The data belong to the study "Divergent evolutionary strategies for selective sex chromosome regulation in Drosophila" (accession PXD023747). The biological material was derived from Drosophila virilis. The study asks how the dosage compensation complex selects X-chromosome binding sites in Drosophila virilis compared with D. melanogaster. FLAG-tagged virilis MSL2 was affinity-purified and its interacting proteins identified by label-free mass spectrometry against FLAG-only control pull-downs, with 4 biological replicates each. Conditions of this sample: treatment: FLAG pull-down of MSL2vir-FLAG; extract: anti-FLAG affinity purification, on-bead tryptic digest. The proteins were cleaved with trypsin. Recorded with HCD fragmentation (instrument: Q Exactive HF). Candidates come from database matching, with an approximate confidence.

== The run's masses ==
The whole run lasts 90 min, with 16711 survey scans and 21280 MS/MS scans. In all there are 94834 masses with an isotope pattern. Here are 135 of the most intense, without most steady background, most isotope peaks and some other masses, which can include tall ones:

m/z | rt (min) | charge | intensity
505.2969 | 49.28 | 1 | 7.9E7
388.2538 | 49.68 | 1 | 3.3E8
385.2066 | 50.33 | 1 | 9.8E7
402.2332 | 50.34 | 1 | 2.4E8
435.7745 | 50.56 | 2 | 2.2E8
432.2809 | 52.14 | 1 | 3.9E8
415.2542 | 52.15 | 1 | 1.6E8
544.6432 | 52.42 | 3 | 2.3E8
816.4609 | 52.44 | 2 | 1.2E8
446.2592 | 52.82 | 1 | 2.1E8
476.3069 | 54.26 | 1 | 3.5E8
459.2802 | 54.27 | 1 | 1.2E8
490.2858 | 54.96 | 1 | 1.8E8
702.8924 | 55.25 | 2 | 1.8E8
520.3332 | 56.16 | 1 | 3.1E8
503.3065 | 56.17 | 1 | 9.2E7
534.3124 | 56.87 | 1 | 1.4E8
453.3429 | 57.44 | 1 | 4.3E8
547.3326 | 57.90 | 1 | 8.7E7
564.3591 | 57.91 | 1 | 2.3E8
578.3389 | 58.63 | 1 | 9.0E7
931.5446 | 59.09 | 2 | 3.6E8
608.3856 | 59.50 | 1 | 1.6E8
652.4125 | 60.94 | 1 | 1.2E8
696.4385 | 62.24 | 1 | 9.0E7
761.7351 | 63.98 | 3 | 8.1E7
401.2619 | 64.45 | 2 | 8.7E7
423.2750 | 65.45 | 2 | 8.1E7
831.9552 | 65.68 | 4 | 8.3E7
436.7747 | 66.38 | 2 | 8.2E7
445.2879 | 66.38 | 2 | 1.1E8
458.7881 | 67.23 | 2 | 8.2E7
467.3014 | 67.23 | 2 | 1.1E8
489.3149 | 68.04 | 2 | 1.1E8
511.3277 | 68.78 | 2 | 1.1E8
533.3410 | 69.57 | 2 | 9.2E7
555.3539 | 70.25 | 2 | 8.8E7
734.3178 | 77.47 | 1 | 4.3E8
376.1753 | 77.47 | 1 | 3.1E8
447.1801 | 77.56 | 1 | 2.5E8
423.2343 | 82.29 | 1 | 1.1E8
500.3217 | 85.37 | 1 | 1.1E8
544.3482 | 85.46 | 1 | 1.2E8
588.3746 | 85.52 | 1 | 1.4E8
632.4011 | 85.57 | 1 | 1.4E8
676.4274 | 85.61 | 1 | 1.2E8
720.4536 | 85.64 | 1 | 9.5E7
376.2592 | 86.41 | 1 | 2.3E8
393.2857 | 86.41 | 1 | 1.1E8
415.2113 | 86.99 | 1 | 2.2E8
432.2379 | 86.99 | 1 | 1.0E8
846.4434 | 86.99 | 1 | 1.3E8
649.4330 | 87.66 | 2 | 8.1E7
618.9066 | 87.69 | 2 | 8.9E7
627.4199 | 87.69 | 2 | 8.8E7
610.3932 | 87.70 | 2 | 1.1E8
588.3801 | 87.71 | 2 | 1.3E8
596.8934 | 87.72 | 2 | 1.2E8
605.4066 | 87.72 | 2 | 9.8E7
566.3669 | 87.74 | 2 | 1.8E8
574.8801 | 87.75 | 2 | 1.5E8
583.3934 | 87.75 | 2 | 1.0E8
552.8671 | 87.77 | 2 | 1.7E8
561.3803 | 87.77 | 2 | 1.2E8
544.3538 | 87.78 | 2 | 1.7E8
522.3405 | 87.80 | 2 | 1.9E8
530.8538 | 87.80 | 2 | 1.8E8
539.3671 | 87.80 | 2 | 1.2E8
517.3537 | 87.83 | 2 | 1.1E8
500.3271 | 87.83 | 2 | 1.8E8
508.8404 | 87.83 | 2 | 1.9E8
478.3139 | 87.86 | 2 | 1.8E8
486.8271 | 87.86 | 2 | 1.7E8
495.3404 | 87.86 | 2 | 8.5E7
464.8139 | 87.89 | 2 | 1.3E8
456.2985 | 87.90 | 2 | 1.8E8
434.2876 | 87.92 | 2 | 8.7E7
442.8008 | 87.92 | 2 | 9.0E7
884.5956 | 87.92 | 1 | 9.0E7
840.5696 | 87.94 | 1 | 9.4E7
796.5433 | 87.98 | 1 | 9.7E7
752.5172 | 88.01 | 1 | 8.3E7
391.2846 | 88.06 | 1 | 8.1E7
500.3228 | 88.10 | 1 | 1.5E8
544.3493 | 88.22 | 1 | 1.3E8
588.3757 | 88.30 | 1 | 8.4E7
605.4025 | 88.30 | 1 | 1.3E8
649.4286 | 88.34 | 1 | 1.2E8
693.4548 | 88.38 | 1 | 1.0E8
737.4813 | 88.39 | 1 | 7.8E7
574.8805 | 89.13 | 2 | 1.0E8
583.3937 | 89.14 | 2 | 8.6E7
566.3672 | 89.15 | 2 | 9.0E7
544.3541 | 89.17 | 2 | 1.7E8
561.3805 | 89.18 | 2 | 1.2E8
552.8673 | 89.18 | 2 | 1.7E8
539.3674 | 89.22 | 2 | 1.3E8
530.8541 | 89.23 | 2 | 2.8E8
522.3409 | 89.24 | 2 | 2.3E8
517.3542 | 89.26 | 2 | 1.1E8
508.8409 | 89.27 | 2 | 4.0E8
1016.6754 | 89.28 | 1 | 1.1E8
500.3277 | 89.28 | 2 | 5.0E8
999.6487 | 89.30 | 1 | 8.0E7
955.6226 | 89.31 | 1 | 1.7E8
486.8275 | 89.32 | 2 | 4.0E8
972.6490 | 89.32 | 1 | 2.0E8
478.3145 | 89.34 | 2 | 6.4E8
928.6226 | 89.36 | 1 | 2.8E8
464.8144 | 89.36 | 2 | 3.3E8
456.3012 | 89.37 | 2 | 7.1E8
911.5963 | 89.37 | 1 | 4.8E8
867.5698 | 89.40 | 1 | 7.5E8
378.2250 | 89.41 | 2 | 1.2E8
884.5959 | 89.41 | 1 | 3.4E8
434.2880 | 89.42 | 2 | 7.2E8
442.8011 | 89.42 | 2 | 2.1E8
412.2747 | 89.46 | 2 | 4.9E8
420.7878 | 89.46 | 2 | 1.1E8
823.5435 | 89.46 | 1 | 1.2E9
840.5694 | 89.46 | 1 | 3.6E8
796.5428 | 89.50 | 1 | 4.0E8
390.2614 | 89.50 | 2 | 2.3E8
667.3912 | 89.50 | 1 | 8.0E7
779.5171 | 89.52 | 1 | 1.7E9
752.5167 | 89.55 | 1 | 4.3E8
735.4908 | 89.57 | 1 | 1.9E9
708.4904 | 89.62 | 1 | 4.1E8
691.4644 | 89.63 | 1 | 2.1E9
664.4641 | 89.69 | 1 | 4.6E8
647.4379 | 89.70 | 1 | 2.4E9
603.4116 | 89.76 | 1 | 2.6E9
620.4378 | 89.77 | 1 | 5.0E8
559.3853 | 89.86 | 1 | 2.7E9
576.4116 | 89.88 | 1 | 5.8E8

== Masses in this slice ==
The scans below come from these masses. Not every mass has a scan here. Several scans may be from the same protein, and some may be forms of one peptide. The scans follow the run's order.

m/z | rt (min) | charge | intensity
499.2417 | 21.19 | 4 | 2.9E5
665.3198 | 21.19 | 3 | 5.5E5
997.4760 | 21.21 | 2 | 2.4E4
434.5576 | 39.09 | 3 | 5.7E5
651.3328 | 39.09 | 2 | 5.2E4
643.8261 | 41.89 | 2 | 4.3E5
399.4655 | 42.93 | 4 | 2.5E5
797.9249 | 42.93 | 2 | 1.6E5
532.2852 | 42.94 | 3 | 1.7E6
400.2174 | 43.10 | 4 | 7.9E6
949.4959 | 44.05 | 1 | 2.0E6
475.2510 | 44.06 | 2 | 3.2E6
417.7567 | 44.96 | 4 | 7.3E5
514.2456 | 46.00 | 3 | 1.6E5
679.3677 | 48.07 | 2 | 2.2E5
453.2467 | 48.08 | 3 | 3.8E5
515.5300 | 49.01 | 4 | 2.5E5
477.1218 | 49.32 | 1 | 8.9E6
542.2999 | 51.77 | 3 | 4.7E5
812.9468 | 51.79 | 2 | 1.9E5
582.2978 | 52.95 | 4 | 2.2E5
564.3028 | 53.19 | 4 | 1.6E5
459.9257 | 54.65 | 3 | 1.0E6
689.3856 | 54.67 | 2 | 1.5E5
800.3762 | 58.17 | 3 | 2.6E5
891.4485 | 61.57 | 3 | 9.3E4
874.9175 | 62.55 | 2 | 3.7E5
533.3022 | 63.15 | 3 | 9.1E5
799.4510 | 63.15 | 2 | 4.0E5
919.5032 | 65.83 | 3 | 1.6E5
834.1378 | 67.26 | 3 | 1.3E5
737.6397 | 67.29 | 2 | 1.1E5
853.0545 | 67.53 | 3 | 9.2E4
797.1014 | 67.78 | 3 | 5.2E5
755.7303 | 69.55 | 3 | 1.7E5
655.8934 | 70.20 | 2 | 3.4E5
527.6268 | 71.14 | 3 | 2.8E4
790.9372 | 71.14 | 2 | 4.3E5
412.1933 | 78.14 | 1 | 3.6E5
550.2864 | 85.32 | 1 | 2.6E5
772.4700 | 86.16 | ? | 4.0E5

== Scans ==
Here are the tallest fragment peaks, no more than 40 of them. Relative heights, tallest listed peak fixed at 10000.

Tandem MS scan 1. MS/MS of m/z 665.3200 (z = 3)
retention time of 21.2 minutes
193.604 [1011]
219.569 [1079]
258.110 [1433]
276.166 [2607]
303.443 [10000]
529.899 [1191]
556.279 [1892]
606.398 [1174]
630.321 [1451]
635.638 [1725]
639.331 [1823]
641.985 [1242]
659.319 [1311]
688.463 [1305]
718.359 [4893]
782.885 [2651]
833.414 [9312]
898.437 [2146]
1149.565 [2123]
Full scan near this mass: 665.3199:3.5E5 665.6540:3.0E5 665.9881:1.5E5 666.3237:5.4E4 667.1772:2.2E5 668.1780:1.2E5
Call: AGAETESAKGQQSEKSETR
Probability correct: 0.90
Peak annotations:
ion	m/z
y15++	833.414
y13++	718.359
y14++	782.885
y2+	276.166
y10+	1149.565
y11++	639.331
y11-H2O++	630.321
int(GAE)	258.110
precursor-H2O+++	659.319

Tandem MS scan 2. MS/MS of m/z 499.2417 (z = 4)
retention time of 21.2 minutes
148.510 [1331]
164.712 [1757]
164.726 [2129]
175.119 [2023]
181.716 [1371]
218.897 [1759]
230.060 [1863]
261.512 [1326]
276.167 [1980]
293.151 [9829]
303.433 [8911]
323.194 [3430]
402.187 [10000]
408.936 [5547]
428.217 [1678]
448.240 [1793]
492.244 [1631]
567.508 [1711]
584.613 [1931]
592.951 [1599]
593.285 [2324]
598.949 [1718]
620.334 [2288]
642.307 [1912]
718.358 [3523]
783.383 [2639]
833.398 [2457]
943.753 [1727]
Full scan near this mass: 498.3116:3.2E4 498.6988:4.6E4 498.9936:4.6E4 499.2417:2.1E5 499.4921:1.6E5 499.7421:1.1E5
The same neutral mass as scan 1, at another charge and at about the same time. Shared peaks include scan 1's y2+, y13++ and y15++.
Call: AGAETESAKGQQSEKSETR
Probability correct: 0.90
Peak annotations:
ion	m/z
y13++	718.358
y15++	833.398
y5+	620.334
y1+	175.119
y2+	276.167
y16+++	598.949
y4+	492.244

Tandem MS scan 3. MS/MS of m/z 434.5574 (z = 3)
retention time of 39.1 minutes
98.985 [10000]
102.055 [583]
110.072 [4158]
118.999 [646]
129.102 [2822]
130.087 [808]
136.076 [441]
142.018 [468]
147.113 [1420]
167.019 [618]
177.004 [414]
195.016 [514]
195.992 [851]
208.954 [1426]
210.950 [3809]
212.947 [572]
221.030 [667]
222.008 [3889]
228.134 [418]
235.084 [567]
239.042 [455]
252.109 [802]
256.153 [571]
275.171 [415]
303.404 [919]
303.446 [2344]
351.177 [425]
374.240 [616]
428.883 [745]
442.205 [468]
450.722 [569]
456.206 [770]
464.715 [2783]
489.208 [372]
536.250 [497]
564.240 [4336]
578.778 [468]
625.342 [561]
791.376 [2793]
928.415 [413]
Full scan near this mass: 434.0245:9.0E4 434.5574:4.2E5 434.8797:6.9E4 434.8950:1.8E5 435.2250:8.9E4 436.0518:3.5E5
Call: RYDEINHVQK
Probability correct: 0.99
Peak annotations:
ion	m/z
b4+	564.240
immonium H	110.072
y1-H2O+	129.102
b7++	464.715
y1+	147.113
y1-NH3+	130.087
b7-NH3++	456.206
precursor-NH3+++	428.883
y3+	374.240
immonium E	102.055
y4++	256.153
y5+	625.342
immonium Y	136.076
int(NHV)	351.177
y2+	275.171

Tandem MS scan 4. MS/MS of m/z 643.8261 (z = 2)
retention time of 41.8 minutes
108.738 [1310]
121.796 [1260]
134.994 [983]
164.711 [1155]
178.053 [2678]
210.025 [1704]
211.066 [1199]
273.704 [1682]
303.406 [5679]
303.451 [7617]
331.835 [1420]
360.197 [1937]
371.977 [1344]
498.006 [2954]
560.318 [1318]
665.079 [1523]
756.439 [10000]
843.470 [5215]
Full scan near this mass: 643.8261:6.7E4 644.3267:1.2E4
Call: ASGNNSPVTVGQR
Probability correct: 0.90
Peak annotations:
ion	m/z
y7+	756.439
y8+	843.470
y3+	360.197
y5+	560.318

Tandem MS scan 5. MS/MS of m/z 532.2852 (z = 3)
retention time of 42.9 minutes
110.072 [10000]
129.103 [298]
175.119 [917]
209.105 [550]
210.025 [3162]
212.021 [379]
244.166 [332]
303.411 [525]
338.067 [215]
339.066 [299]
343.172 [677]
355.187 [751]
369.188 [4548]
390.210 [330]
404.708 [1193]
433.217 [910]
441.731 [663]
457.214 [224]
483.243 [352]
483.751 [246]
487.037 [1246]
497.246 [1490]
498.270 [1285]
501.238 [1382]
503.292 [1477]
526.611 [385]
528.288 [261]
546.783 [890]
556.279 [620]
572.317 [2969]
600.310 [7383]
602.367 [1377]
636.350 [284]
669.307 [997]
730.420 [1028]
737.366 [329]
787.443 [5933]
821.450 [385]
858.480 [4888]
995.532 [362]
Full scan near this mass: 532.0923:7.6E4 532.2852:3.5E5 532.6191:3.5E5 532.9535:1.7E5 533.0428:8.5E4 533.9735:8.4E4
Call: RADGTVHAGQVLQSR
Probability correct: 0.99
Peak annotations:
ion	m/z
immonium H	110.072
b6+	600.310
y7+	787.443
y8+	858.480
b7++	369.188
a6+	572.317
b10++	497.246
y4+	503.292
b5+	501.238
y5+	602.367
y9++	498.270
b8++	404.708
y6+	730.420
y1+	175.119
b9++	433.217
b11++	546.783
b3+	343.172
int(HA)	209.105
precursor-NH3+++	526.611
y9+	995.532
y3+	390.210
b7+	737.366

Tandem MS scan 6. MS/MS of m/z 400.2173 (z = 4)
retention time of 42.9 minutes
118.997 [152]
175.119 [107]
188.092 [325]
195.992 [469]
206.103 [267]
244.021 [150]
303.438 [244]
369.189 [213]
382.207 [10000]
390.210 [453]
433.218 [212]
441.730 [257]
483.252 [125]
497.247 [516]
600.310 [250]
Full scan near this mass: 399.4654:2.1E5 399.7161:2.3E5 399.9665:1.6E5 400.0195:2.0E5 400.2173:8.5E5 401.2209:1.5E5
Call: RADGTVHAGQVLQSR picked at isotope +3
Probability correct: 0.90
Peak annotations:
ion	m/z
b10++	497.247
y3+	390.210
b6+	600.310
b7++	369.189
b9++	433.218
y1+	175.119

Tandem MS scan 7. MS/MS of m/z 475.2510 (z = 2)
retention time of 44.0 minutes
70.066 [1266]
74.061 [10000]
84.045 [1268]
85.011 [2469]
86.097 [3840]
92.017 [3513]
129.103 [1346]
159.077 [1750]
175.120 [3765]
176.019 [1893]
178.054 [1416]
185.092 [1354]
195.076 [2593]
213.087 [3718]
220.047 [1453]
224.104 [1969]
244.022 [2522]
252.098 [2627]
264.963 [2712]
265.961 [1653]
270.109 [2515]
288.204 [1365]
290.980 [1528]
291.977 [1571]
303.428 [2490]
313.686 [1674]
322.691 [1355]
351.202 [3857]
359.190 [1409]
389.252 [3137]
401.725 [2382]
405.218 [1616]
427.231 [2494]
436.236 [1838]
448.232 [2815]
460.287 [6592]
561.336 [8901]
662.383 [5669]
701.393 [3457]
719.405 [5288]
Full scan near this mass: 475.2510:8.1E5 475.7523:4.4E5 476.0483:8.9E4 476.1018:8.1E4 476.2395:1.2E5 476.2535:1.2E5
Call: [Acetyl]-STGTTATIR
Probability correct: 0.99
Peak annotations:
ion	m/z
immonium T	74.061
y5+	561.336
y4+	460.287
y6+	662.383
y7+	719.405
y7-H2O++	351.202
immonium L/I	86.097
y1+	175.120
b2-H2O+	213.087
y7-H2O+	701.393
y3+	389.252
b3-H2O+	270.109
y8-H2O++	401.725
int(TG)	159.077
y2+	288.204
y6-H2O++	322.691

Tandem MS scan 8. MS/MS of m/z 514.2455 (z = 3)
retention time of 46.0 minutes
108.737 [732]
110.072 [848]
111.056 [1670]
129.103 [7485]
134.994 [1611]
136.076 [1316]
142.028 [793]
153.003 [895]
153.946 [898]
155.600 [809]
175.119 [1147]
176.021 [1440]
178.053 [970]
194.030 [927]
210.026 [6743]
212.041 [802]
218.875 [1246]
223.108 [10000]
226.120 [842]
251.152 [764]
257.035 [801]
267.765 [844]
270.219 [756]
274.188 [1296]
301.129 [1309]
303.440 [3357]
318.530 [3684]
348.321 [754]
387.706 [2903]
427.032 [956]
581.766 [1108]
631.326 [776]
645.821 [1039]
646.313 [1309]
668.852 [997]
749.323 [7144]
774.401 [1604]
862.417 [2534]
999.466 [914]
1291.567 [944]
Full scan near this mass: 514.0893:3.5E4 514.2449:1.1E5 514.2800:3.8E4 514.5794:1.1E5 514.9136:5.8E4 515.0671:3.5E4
Call: SYKYHLGEC[Carbamidomethyl]EVR
Probability correct: 0.99
Peak annotations:
ion	m/z
a2+	223.108
y6+	749.323
b6-H2O++	387.706
y7+	862.417
b6-H2O+	774.401
immonium Y	136.076
int(YH)	301.129
y2+	274.188
y1+	175.119
y9++	581.766
y10++	645.821
y8+	999.466
immonium H	110.072
int(HL)	251.152

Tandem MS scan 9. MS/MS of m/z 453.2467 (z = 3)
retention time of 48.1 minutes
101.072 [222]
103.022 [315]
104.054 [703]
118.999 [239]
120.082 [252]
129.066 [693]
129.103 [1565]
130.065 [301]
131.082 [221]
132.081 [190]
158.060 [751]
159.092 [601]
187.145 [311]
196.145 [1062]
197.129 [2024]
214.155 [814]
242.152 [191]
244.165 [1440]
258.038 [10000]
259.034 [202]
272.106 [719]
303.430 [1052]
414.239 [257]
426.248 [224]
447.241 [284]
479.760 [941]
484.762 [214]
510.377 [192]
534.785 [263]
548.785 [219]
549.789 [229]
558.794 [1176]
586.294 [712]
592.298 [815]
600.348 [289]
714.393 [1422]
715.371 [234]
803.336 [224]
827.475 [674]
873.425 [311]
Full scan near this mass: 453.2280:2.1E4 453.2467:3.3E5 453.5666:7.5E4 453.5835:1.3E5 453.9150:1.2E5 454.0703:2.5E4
Call: QIGTMLNAREPK
Probability correct: 0.99
Peak annotations:
ion	m/z
y1-H2O+	129.103
y2+	244.165
y6+	714.393
y10++	558.794
y8++	479.760
a2+	214.155
immonium M	104.054
y7+	827.475
y5+	600.348
precursor-H2O+++	447.241
y7++	414.239
y10-H2O++	549.789
a1+	101.072
b10-H2O++	548.785
b2+	242.152

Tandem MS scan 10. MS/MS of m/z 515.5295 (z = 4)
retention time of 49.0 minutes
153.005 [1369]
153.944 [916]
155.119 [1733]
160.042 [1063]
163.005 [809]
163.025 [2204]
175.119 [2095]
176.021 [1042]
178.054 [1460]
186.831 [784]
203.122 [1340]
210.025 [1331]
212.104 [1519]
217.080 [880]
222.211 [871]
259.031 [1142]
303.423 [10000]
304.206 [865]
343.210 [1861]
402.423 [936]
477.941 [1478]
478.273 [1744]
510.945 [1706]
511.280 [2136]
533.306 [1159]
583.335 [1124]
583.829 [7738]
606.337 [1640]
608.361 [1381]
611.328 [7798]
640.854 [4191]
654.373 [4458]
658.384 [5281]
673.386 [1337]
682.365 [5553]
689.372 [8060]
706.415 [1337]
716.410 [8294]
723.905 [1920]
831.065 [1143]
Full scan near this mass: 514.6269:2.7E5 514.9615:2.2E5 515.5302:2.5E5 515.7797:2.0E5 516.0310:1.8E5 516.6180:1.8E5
Call: RPVGSNAPNPLRQTPMPAR
Probability correct: 0.90
Peak annotations:
ion	m/z
y12++	689.372
b6+	611.328
y10++	583.829
b7+	682.365
a7+	654.373
y11++	640.854
precursor-NH3++++	511.280
y1+	175.119
y3+	343.210
a6+	583.335

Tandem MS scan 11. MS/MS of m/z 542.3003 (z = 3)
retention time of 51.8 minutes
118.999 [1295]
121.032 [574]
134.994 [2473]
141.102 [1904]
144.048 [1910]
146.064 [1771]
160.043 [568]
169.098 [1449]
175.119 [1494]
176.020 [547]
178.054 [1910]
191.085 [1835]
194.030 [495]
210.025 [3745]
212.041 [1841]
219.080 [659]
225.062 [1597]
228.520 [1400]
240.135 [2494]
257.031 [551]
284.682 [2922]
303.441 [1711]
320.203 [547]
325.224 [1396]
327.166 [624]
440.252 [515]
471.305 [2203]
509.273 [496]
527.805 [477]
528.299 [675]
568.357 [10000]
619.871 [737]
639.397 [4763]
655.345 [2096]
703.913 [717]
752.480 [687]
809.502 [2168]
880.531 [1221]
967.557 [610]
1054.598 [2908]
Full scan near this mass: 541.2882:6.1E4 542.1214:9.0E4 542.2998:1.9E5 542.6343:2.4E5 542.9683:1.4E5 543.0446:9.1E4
Call: MSPAAISSAGIAPPAKR
Probability correct: 0.99
Peak annotations:
ion	m/z
y5+	568.357
y6+	639.397
y5++	284.682
y11+	1054.598
int(PAA)	240.135
y4+	471.305
y8+	809.502
int(PA-CO)	141.102
a2+	191.085
y1+	175.119
int(PA)	169.098
y9+	880.531
y13++	619.871
y15++	703.913
y7+	752.480
b2+	219.080
int(SPAA)	327.166
y10+	967.557
y6++	320.203
int(PAAIS)	440.252
y11++	527.805

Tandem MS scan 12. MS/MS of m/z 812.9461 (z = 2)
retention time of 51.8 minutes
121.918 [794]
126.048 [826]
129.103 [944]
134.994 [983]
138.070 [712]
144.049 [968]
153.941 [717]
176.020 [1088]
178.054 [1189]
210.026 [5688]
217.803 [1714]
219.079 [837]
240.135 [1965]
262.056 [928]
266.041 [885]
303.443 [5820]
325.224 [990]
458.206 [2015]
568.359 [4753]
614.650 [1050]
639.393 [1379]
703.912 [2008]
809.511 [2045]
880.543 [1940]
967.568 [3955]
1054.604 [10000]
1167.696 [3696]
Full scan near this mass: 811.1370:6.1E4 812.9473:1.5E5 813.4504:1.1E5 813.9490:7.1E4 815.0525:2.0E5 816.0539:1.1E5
The same neutral mass as scan 11, at another charge and at about the same time. The peaks in common include scan 11's b2+, y5+, y6+, y8+, y9+, y10+, y11+ and y15++.
Call: MSPAAISSAGIAPPAKR
Probability correct: 0.99
Peak annotations:
ion	m/z
y11+	1054.604
y5+	568.359
y10+	967.568
y12+	1167.696
y8+	809.511
b5+	458.206
y15++	703.912
int(PAA)	240.135
y9+	880.543
y6+	639.393
b2+	219.079

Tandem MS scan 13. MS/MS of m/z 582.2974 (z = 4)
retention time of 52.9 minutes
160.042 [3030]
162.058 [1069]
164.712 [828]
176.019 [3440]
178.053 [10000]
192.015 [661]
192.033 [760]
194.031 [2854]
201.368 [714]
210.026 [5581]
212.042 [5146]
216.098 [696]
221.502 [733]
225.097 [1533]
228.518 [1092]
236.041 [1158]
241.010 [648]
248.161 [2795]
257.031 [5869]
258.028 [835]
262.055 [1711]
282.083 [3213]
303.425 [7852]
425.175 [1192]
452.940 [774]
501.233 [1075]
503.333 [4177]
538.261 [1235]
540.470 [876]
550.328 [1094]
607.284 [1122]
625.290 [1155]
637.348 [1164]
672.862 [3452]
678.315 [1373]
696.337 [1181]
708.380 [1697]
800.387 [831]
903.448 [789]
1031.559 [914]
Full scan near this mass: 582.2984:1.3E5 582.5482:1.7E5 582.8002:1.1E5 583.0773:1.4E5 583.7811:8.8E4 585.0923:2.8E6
Call: SHAELSASQAALEKEHEFITK
Probability correct: 0.99
Peak annotations:
ion	m/z
y11++	672.862
y2+	248.161
y12++	708.380
b2+	225.097
b7-H2O+	678.315
b5+	538.261
b4+	425.175
b7+	696.337
y5+	637.348
b6+	625.290
b6-H2O+	607.284
y8+	1031.559
y7+	903.448

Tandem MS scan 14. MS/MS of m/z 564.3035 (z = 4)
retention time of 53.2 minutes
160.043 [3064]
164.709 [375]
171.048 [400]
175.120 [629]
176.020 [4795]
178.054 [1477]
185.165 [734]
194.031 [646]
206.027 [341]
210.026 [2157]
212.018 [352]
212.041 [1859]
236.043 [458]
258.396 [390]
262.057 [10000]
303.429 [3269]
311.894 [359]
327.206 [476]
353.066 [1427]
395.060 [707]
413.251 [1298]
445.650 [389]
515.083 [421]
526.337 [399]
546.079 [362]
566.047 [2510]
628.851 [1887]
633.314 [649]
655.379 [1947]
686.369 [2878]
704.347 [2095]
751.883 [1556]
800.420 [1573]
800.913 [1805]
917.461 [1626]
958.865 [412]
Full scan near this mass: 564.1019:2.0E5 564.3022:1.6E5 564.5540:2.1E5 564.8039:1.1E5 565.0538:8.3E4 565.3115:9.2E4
Call: KGQVIEPMDESELLKPERR
Probability correct: 0.90
Peak annotations:
ion	m/z
y11++	686.369
b6+	655.379
y10++	628.851
y13++	800.420
y12++	751.883
b4+	413.251
y1+	175.120
b5+	526.337

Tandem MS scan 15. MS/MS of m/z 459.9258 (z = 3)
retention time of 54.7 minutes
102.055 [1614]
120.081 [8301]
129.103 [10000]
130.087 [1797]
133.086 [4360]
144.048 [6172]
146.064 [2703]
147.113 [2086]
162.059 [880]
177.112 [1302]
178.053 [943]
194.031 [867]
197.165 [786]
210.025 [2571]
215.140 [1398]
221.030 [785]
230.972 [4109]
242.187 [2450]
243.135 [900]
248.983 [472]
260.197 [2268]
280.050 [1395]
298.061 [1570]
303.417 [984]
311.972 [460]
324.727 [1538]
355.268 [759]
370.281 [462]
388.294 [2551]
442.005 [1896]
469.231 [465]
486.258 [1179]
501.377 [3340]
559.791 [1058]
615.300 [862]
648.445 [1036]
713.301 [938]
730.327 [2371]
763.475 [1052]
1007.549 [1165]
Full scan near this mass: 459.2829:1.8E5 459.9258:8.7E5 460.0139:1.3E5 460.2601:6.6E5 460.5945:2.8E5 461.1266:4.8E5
Call: ELKDEYVLQLK
Probability correct: 0.99
Peak annotations:
ion	m/z
y1-H2O+	129.103
y2-H2O+	242.187
y2+	260.197
y1+	147.113
y1-NH3+	130.087
a1+	102.055
a2+	215.140
b3-H2O++	177.112
b4+	486.258
y8+	1007.549
b9++	559.791
y6+	763.475
b2+	243.135
b5+	615.300
b4-NH3+	469.231

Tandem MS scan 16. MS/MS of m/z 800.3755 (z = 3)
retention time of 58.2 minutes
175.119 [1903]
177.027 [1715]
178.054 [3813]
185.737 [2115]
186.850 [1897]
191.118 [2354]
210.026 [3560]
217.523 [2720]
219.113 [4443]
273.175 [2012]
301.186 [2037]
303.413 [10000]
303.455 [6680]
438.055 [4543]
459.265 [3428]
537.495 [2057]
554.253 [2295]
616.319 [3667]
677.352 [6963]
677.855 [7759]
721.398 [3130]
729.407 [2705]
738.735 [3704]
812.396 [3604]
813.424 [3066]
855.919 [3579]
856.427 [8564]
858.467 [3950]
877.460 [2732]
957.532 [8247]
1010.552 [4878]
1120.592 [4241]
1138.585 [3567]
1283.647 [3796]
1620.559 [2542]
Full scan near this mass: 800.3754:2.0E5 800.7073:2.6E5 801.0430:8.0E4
Call: VTDNC[Carbamidomethyl]VSPNEYYVHYVGLNR
Probability correct: 0.90
Peak annotations:
ion	m/z
y8+	957.532
y9+	1120.592
y7+	858.467
y10+	1283.647
y13++	812.396
y14++	855.919
y4+	459.265
y6+	721.398
y1+	175.119

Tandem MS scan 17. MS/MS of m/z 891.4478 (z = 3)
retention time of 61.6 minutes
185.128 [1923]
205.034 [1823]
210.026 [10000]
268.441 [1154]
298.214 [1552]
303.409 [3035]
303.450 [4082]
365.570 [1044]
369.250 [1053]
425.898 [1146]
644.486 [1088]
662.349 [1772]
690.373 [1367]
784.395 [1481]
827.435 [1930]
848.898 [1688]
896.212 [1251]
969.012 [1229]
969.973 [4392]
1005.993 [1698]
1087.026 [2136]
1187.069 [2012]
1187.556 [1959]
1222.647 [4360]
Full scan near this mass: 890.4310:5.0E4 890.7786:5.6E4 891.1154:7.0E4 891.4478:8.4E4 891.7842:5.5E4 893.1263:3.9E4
Call: ALLEAYAELEEDTPGQIHGMAQRK picked at isotope +2
Probability correct: 0.90
Peak annotations:
ion	m/z
y17++	969.973
y11+	1222.647
y19++	1087.026
y21++	1187.069
y7+	827.435
b2+	185.128
y12++	662.349
y15++	848.898
b3+	298.214
y14++	784.395
y6+	690.373

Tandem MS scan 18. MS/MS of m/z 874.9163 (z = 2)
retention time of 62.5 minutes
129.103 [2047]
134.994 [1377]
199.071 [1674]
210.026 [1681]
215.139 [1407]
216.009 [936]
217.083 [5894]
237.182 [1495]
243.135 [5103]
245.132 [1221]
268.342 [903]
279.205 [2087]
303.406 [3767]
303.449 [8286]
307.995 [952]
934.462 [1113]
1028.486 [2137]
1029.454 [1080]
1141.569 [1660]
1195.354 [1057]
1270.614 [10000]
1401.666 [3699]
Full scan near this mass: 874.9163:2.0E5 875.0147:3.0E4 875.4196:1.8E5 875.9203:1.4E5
Call: KLEEGLGEGDLEMLES
Probability correct: 0.90
Peak annotations:
ion	m/z
b12+	1270.614
y2-H2O+	217.083
b13+	1401.666
b10+	1028.486
b11+	1141.569

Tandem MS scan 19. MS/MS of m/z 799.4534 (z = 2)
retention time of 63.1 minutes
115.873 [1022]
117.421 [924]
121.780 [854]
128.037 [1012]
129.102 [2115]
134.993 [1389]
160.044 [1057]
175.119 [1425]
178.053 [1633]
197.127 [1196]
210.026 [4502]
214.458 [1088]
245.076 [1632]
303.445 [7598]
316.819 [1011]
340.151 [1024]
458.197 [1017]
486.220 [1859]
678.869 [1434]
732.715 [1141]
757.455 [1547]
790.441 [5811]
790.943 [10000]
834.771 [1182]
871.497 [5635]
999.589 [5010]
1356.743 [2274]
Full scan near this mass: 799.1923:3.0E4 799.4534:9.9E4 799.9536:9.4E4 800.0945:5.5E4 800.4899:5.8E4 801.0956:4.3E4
Call: QLDELKNELLNLR
Probability correct: 0.99
Peak annotations:
ion	m/z
precursor-H2O++ isotope	790.943
precursor-H2O++	790.441
y7+	871.497
y8+	999.589
y11+	1356.743
b4+	486.220
int(DE)	245.076
y6+	757.455
y11++	678.869
y1+	175.119
b3-NH3+	340.151

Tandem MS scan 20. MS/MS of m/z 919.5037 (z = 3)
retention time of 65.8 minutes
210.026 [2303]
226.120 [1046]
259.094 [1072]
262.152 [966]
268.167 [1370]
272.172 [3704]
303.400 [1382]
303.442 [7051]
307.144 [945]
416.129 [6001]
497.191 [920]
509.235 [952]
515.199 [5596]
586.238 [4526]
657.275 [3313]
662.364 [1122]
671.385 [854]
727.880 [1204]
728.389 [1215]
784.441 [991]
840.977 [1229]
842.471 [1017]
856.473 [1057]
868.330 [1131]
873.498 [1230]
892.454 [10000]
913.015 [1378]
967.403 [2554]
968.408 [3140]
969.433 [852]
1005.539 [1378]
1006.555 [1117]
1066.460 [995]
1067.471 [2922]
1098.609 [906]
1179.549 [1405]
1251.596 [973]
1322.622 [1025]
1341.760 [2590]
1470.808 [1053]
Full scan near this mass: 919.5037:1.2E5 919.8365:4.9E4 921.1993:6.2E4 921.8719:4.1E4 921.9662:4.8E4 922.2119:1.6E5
Call: ATESSGLVSVLIEGAPNSGKSALAANLAK picked at isotope +1
Probability correct: 0.60
Peak annotations:
ion	m/z
y14+	1341.760
y19++	913.015
y14-H2O++	662.364
y18++	856.473
y14++	671.385

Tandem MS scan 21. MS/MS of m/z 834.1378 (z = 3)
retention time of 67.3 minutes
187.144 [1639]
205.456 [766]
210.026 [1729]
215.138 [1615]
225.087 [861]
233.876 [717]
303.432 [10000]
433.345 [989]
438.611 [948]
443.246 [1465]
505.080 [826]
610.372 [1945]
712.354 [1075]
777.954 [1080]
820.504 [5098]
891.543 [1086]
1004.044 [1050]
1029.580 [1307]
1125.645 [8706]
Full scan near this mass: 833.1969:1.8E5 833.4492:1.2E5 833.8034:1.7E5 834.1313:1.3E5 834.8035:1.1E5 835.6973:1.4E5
Call: LTIDLNYLNWKPHAPLPPLQR picked at isotope +1
Probability correct: 0.85
Peak annotations:
ion	m/z
y10+	1125.645
y7+	820.504
y5+	610.372
a2+	187.144
b2+	215.138
b4+	443.246
y8+	891.543

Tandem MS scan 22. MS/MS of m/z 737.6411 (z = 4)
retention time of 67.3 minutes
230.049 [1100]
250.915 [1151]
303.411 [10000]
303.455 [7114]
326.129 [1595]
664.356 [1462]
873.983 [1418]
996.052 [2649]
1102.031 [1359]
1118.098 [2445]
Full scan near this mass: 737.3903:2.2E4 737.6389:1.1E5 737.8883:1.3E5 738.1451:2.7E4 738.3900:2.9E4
Call: GHMVSSIPFPFKSLADYEASIRAPIGR picked at isotope +1
Probability correct: 0.60
Peak annotations:
ion	m/z
y18++	996.052
y20++	1118.098
b3+	326.129
y18+++	664.356
y16++	873.983

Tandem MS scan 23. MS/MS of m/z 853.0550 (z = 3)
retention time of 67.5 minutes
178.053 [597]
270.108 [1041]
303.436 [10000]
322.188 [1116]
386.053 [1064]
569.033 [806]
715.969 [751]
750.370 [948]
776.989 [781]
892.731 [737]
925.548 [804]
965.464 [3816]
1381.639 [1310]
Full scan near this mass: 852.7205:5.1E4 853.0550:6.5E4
Call: QGAGGAGGFGGGPFGPDGFSQNWQFR picked at isotope +1
Probability correct: 0.60
Peak annotations:
ion	m/z
y7+	965.464
y11+	1381.639
y2+	322.188
int(GPD)	270.108
y5+	750.370

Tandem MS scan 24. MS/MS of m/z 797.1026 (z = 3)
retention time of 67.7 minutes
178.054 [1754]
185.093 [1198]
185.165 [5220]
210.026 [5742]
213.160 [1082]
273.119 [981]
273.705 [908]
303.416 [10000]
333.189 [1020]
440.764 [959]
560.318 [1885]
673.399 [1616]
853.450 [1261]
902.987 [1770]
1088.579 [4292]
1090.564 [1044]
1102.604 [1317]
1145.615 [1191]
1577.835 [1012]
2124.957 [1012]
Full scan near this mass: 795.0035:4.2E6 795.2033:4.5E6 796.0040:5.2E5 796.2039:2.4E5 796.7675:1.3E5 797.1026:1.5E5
Call: VLGNTVVQFEKAENSVLNLTGR picked at isotope +1
Probability correct: 0.90
Peak annotations:
ion	m/z
a2+	185.165
y20++	1088.579
y5+	560.318
y16++	902.987
y6+	673.399
y10+	1102.604
y15++	853.450
b2+	213.160
y3+	333.189
y14+	1577.835
int(GNT)	273.119

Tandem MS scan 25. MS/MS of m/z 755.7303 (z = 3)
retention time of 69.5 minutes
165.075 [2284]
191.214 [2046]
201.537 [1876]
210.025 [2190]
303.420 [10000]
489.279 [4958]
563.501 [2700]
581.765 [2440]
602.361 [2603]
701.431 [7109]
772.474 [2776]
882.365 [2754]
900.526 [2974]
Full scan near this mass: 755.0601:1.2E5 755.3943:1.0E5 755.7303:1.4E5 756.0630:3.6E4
Call: DGADVHTDAPISLAQAVLGGTVR picked at isotope +2
Probability correct: 0.90
Peak annotations:
ion	m/z
y7+	701.431
y5+	489.279
y9+	900.526
y8+	772.474
b9+	882.365
y6+	602.361

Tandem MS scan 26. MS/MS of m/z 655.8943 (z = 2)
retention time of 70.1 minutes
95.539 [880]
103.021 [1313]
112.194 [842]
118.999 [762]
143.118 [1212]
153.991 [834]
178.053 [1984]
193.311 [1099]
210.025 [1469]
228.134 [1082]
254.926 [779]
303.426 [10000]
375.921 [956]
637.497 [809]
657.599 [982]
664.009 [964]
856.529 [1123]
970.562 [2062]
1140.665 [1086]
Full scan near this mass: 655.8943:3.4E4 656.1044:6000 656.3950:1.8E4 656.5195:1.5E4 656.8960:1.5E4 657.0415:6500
Call: AVGLNDLVQILR
Probability correct: 0.90
Peak annotations:
ion	m/z
y8+	970.562
a2+	143.118
y7+	856.529
y10+	1140.665
b3+	228.134

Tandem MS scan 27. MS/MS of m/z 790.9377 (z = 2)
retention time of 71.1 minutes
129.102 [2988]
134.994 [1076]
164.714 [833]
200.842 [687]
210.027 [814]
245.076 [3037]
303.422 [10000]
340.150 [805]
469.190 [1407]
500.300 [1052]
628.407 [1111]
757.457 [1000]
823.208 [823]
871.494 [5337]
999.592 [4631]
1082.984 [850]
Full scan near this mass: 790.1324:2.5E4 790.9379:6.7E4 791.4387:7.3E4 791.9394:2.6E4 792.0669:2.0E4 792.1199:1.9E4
Relative to scan 19, this peptide measures about 17.03 Da lighter. Shared peaks include that scan's y6+, y7+ and y8+. Moved by the same mass: that scan's b4+ to 469.190.
Call: [Gln->pyro-Glu]-QLDELKNELLNLR
Probability correct: 0.99
Peak annotations:
ion	m/z
y7+	871.494
y8+	999.592
int(DE)	245.076
b4+	469.190
y5+	628.407
y8++	500.300
y6+	757.457
b3+	340.150

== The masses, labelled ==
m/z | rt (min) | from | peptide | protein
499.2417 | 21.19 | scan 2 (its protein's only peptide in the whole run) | AGAETESAKGQQSEKSETR | l(2)tid (rests on one peptide)
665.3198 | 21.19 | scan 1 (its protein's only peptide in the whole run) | AGAETESAKGQQSEKSETR | l(2)tid (rests on one peptide)
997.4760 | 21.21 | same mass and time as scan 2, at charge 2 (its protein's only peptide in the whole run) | AGAETESAKGQQSEKSETR | l(2)tid (rests on one peptide)
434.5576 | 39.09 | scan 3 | RYDEINHVQK | Histone acetyltransferase (B4M8C2)
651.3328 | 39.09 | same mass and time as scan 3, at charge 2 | RYDEINHVQK | Histone acetyltransferase (B4M8C2)
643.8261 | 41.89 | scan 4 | ASGNNSPVTVGQR | Uncharacterized protein, isoform C (A0A0Q9WIG9)
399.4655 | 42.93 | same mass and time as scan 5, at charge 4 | RADGTVHAGQVLQSR | Histone acetyltransferase (B4M8C2)
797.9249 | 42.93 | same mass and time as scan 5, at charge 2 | RADGTVHAGQVLQSR | Histone acetyltransferase (B4M8C2)
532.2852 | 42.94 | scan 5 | RADGTVHAGQVLQSR | Histone acetyltransferase (B4M8C2)
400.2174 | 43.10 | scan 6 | RADGTVHAGQVLQSR picked at isotope +3 | Histone acetyltransferase (B4M8C2)
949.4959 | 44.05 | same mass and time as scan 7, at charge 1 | [Acetyl]-STGTTATIR | 40S ribosomal protein S24 (B4LMN1)
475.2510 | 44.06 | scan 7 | [Acetyl]-STGTTATIR | 40S ribosomal protein S24 (B4LMN1)
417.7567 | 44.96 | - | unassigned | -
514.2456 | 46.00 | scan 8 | SYKYHLGEC[Carbamidomethyl]EVR | Histone acetyltransferase (B4M8C2)
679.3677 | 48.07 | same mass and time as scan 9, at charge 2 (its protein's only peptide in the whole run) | QIGTMLNAREPK | Vesicle-fusing ATPase (B4MBN1) (rests on one peptide)
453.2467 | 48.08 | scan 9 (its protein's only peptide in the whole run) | QIGTMLNAREPK | Vesicle-fusing ATPase (B4MBN1) (rests on one peptide)
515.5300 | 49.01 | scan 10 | RPVGSNAPNPLRQTPMPAR | Uncharacterized protein, isoform C (A0A0Q9WIG9)
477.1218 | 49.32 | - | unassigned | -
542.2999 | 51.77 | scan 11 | MSPAAISSAGIAPPAKR | Uncharacterized protein, isoform C (A0A0Q9WIG9)
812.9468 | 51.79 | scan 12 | MSPAAISSAGIAPPAKR | Uncharacterized protein, isoform C (A0A0Q9WIG9)
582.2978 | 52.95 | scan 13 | SHAELSASQAALEKEHEFITK | Histone acetyltransferase (B4M8C2)
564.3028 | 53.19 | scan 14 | KGQVIEPMDESELLKPERR | U3 small nucleolar RNA-associated protein 14 homolog A (B4LH91)
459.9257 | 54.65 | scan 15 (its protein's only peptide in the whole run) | ELKDEYVLQLK | Fat-like cadherin-related tumor suppressor homolog (B4LFN6) (rests on one peptide)
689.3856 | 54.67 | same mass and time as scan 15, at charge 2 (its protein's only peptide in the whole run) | ELKDEYVLQLK | Fat-like cadherin-related tumor suppressor homolog (B4LFN6) (rests on one peptide)
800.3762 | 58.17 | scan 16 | VTDNC[Carbamidomethyl]VSPNEYYVHYVGLNR | Histone acetyltransferase (B4M8C2)
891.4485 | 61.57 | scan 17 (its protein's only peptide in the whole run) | ALLEAYAELEEDTPGQIHGMAQRK picked at isotope +2 | l(2)tid (rests on one peptide)
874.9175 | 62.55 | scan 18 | KLEEGLGEGDLEMLES | Probable ribosome biogenesis protein RLP24 (B4LXL1)
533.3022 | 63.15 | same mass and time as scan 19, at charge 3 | QLDELKNELLNLR | Large ribosomal subunit protein uL29 (B4M807)
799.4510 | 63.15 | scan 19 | QLDELKNELLNLR | Large ribosomal subunit protein uL29 (B4M807)
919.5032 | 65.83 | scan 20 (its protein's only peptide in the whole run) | ATESSGLVSVLIEGAPNSGKSALAANLAK picked at isotope +1 (uncertain) | Vesicle-fusing ATPase (B4MBN1), if the peptide is right (rests on one peptide)
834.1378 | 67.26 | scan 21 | LTIDLNYLNWKPHAPLPPLQR picked at isotope +1 | Histone acetyltransferase (B4M8C2)
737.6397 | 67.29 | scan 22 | GHMVSSIPFPFKSLADYEASIRAPIGR picked at isotope +1 (uncertain) | U3 small nucleolar RNA-associated protein 14 homolog A (B4LH91), if the peptide is right
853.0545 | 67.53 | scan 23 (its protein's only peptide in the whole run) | QGAGGAGGFGGGPFGPDGFSQNWQFR picked at isotope +1 (uncertain) | l(2)tid, if the peptide is right (rests on one peptide)
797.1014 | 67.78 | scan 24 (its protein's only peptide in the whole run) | VLGNTVVQFEKAENSVLNLTGR picked at isotope +1 | Vesicle-fusing ATPase (B4MBN1) (rests on one peptide)
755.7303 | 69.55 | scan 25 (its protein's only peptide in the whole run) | DGADVHTDAPISLAQAVLGGTVR picked at isotope +2 | l(2)tid (rests on one peptide)
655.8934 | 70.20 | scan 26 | AVGLNDLVQILR | U3 small nucleolar RNA-associated protein 14 homolog A (B4LH91)
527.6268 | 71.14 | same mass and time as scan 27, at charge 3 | [Gln->pyro-Glu]-QLDELKNELLNLR | Large ribosomal subunit protein uL29 (B4M807)
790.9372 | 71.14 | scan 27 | [Gln->pyro-Glu]-QLDELKNELLNLR | Large ribosomal subunit protein uL29 (B4M807)
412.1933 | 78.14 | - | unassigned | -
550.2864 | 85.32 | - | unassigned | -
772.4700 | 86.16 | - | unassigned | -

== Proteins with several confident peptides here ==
- Scans 1, 2, 17 and 25: 3 peptides of DnaJ homolog l(2)tid, mitochondrial (l(2)tid, Q24331). These scans cover residues 349-371, 429-452 and 486-504 of its 529 residues. Scan 23 may belong here too.
- Scans 3, 5, 6, 8, 13, 16 and 21: 6 peptides of Histone acetyltransferase (Dvir\GJ16786, B4M8C2). These scans cover residues 389-423, 516-546, 593-604 and 809-829 of its 831 residues.
- Scans 4, 10, 11 and 12: 3 peptides of Uncharacterized protein, isoform C (Dvir\GJ13558, A0A0Q9WIG9). These scans cover residues 543-559, 565-577 and 593-611 of its 969 residues.
- Scans 9 and 24: 2 peptides of Vesicle-fusing ATPase (Dvir\GJ14275, B4MBN1). These scans cover residues 181-202 and 276-287 of its 750 residues. Scan 20 may belong here too.
- Scans 14 and 26: 2 peptides of U3 small nucleolar RNA-associated protein 14 homolog A (Dvir\GJ13870, B4LH91). These scans cover residues 59-70 and 719-737 of its 756 residues. Scan 22 may belong here too.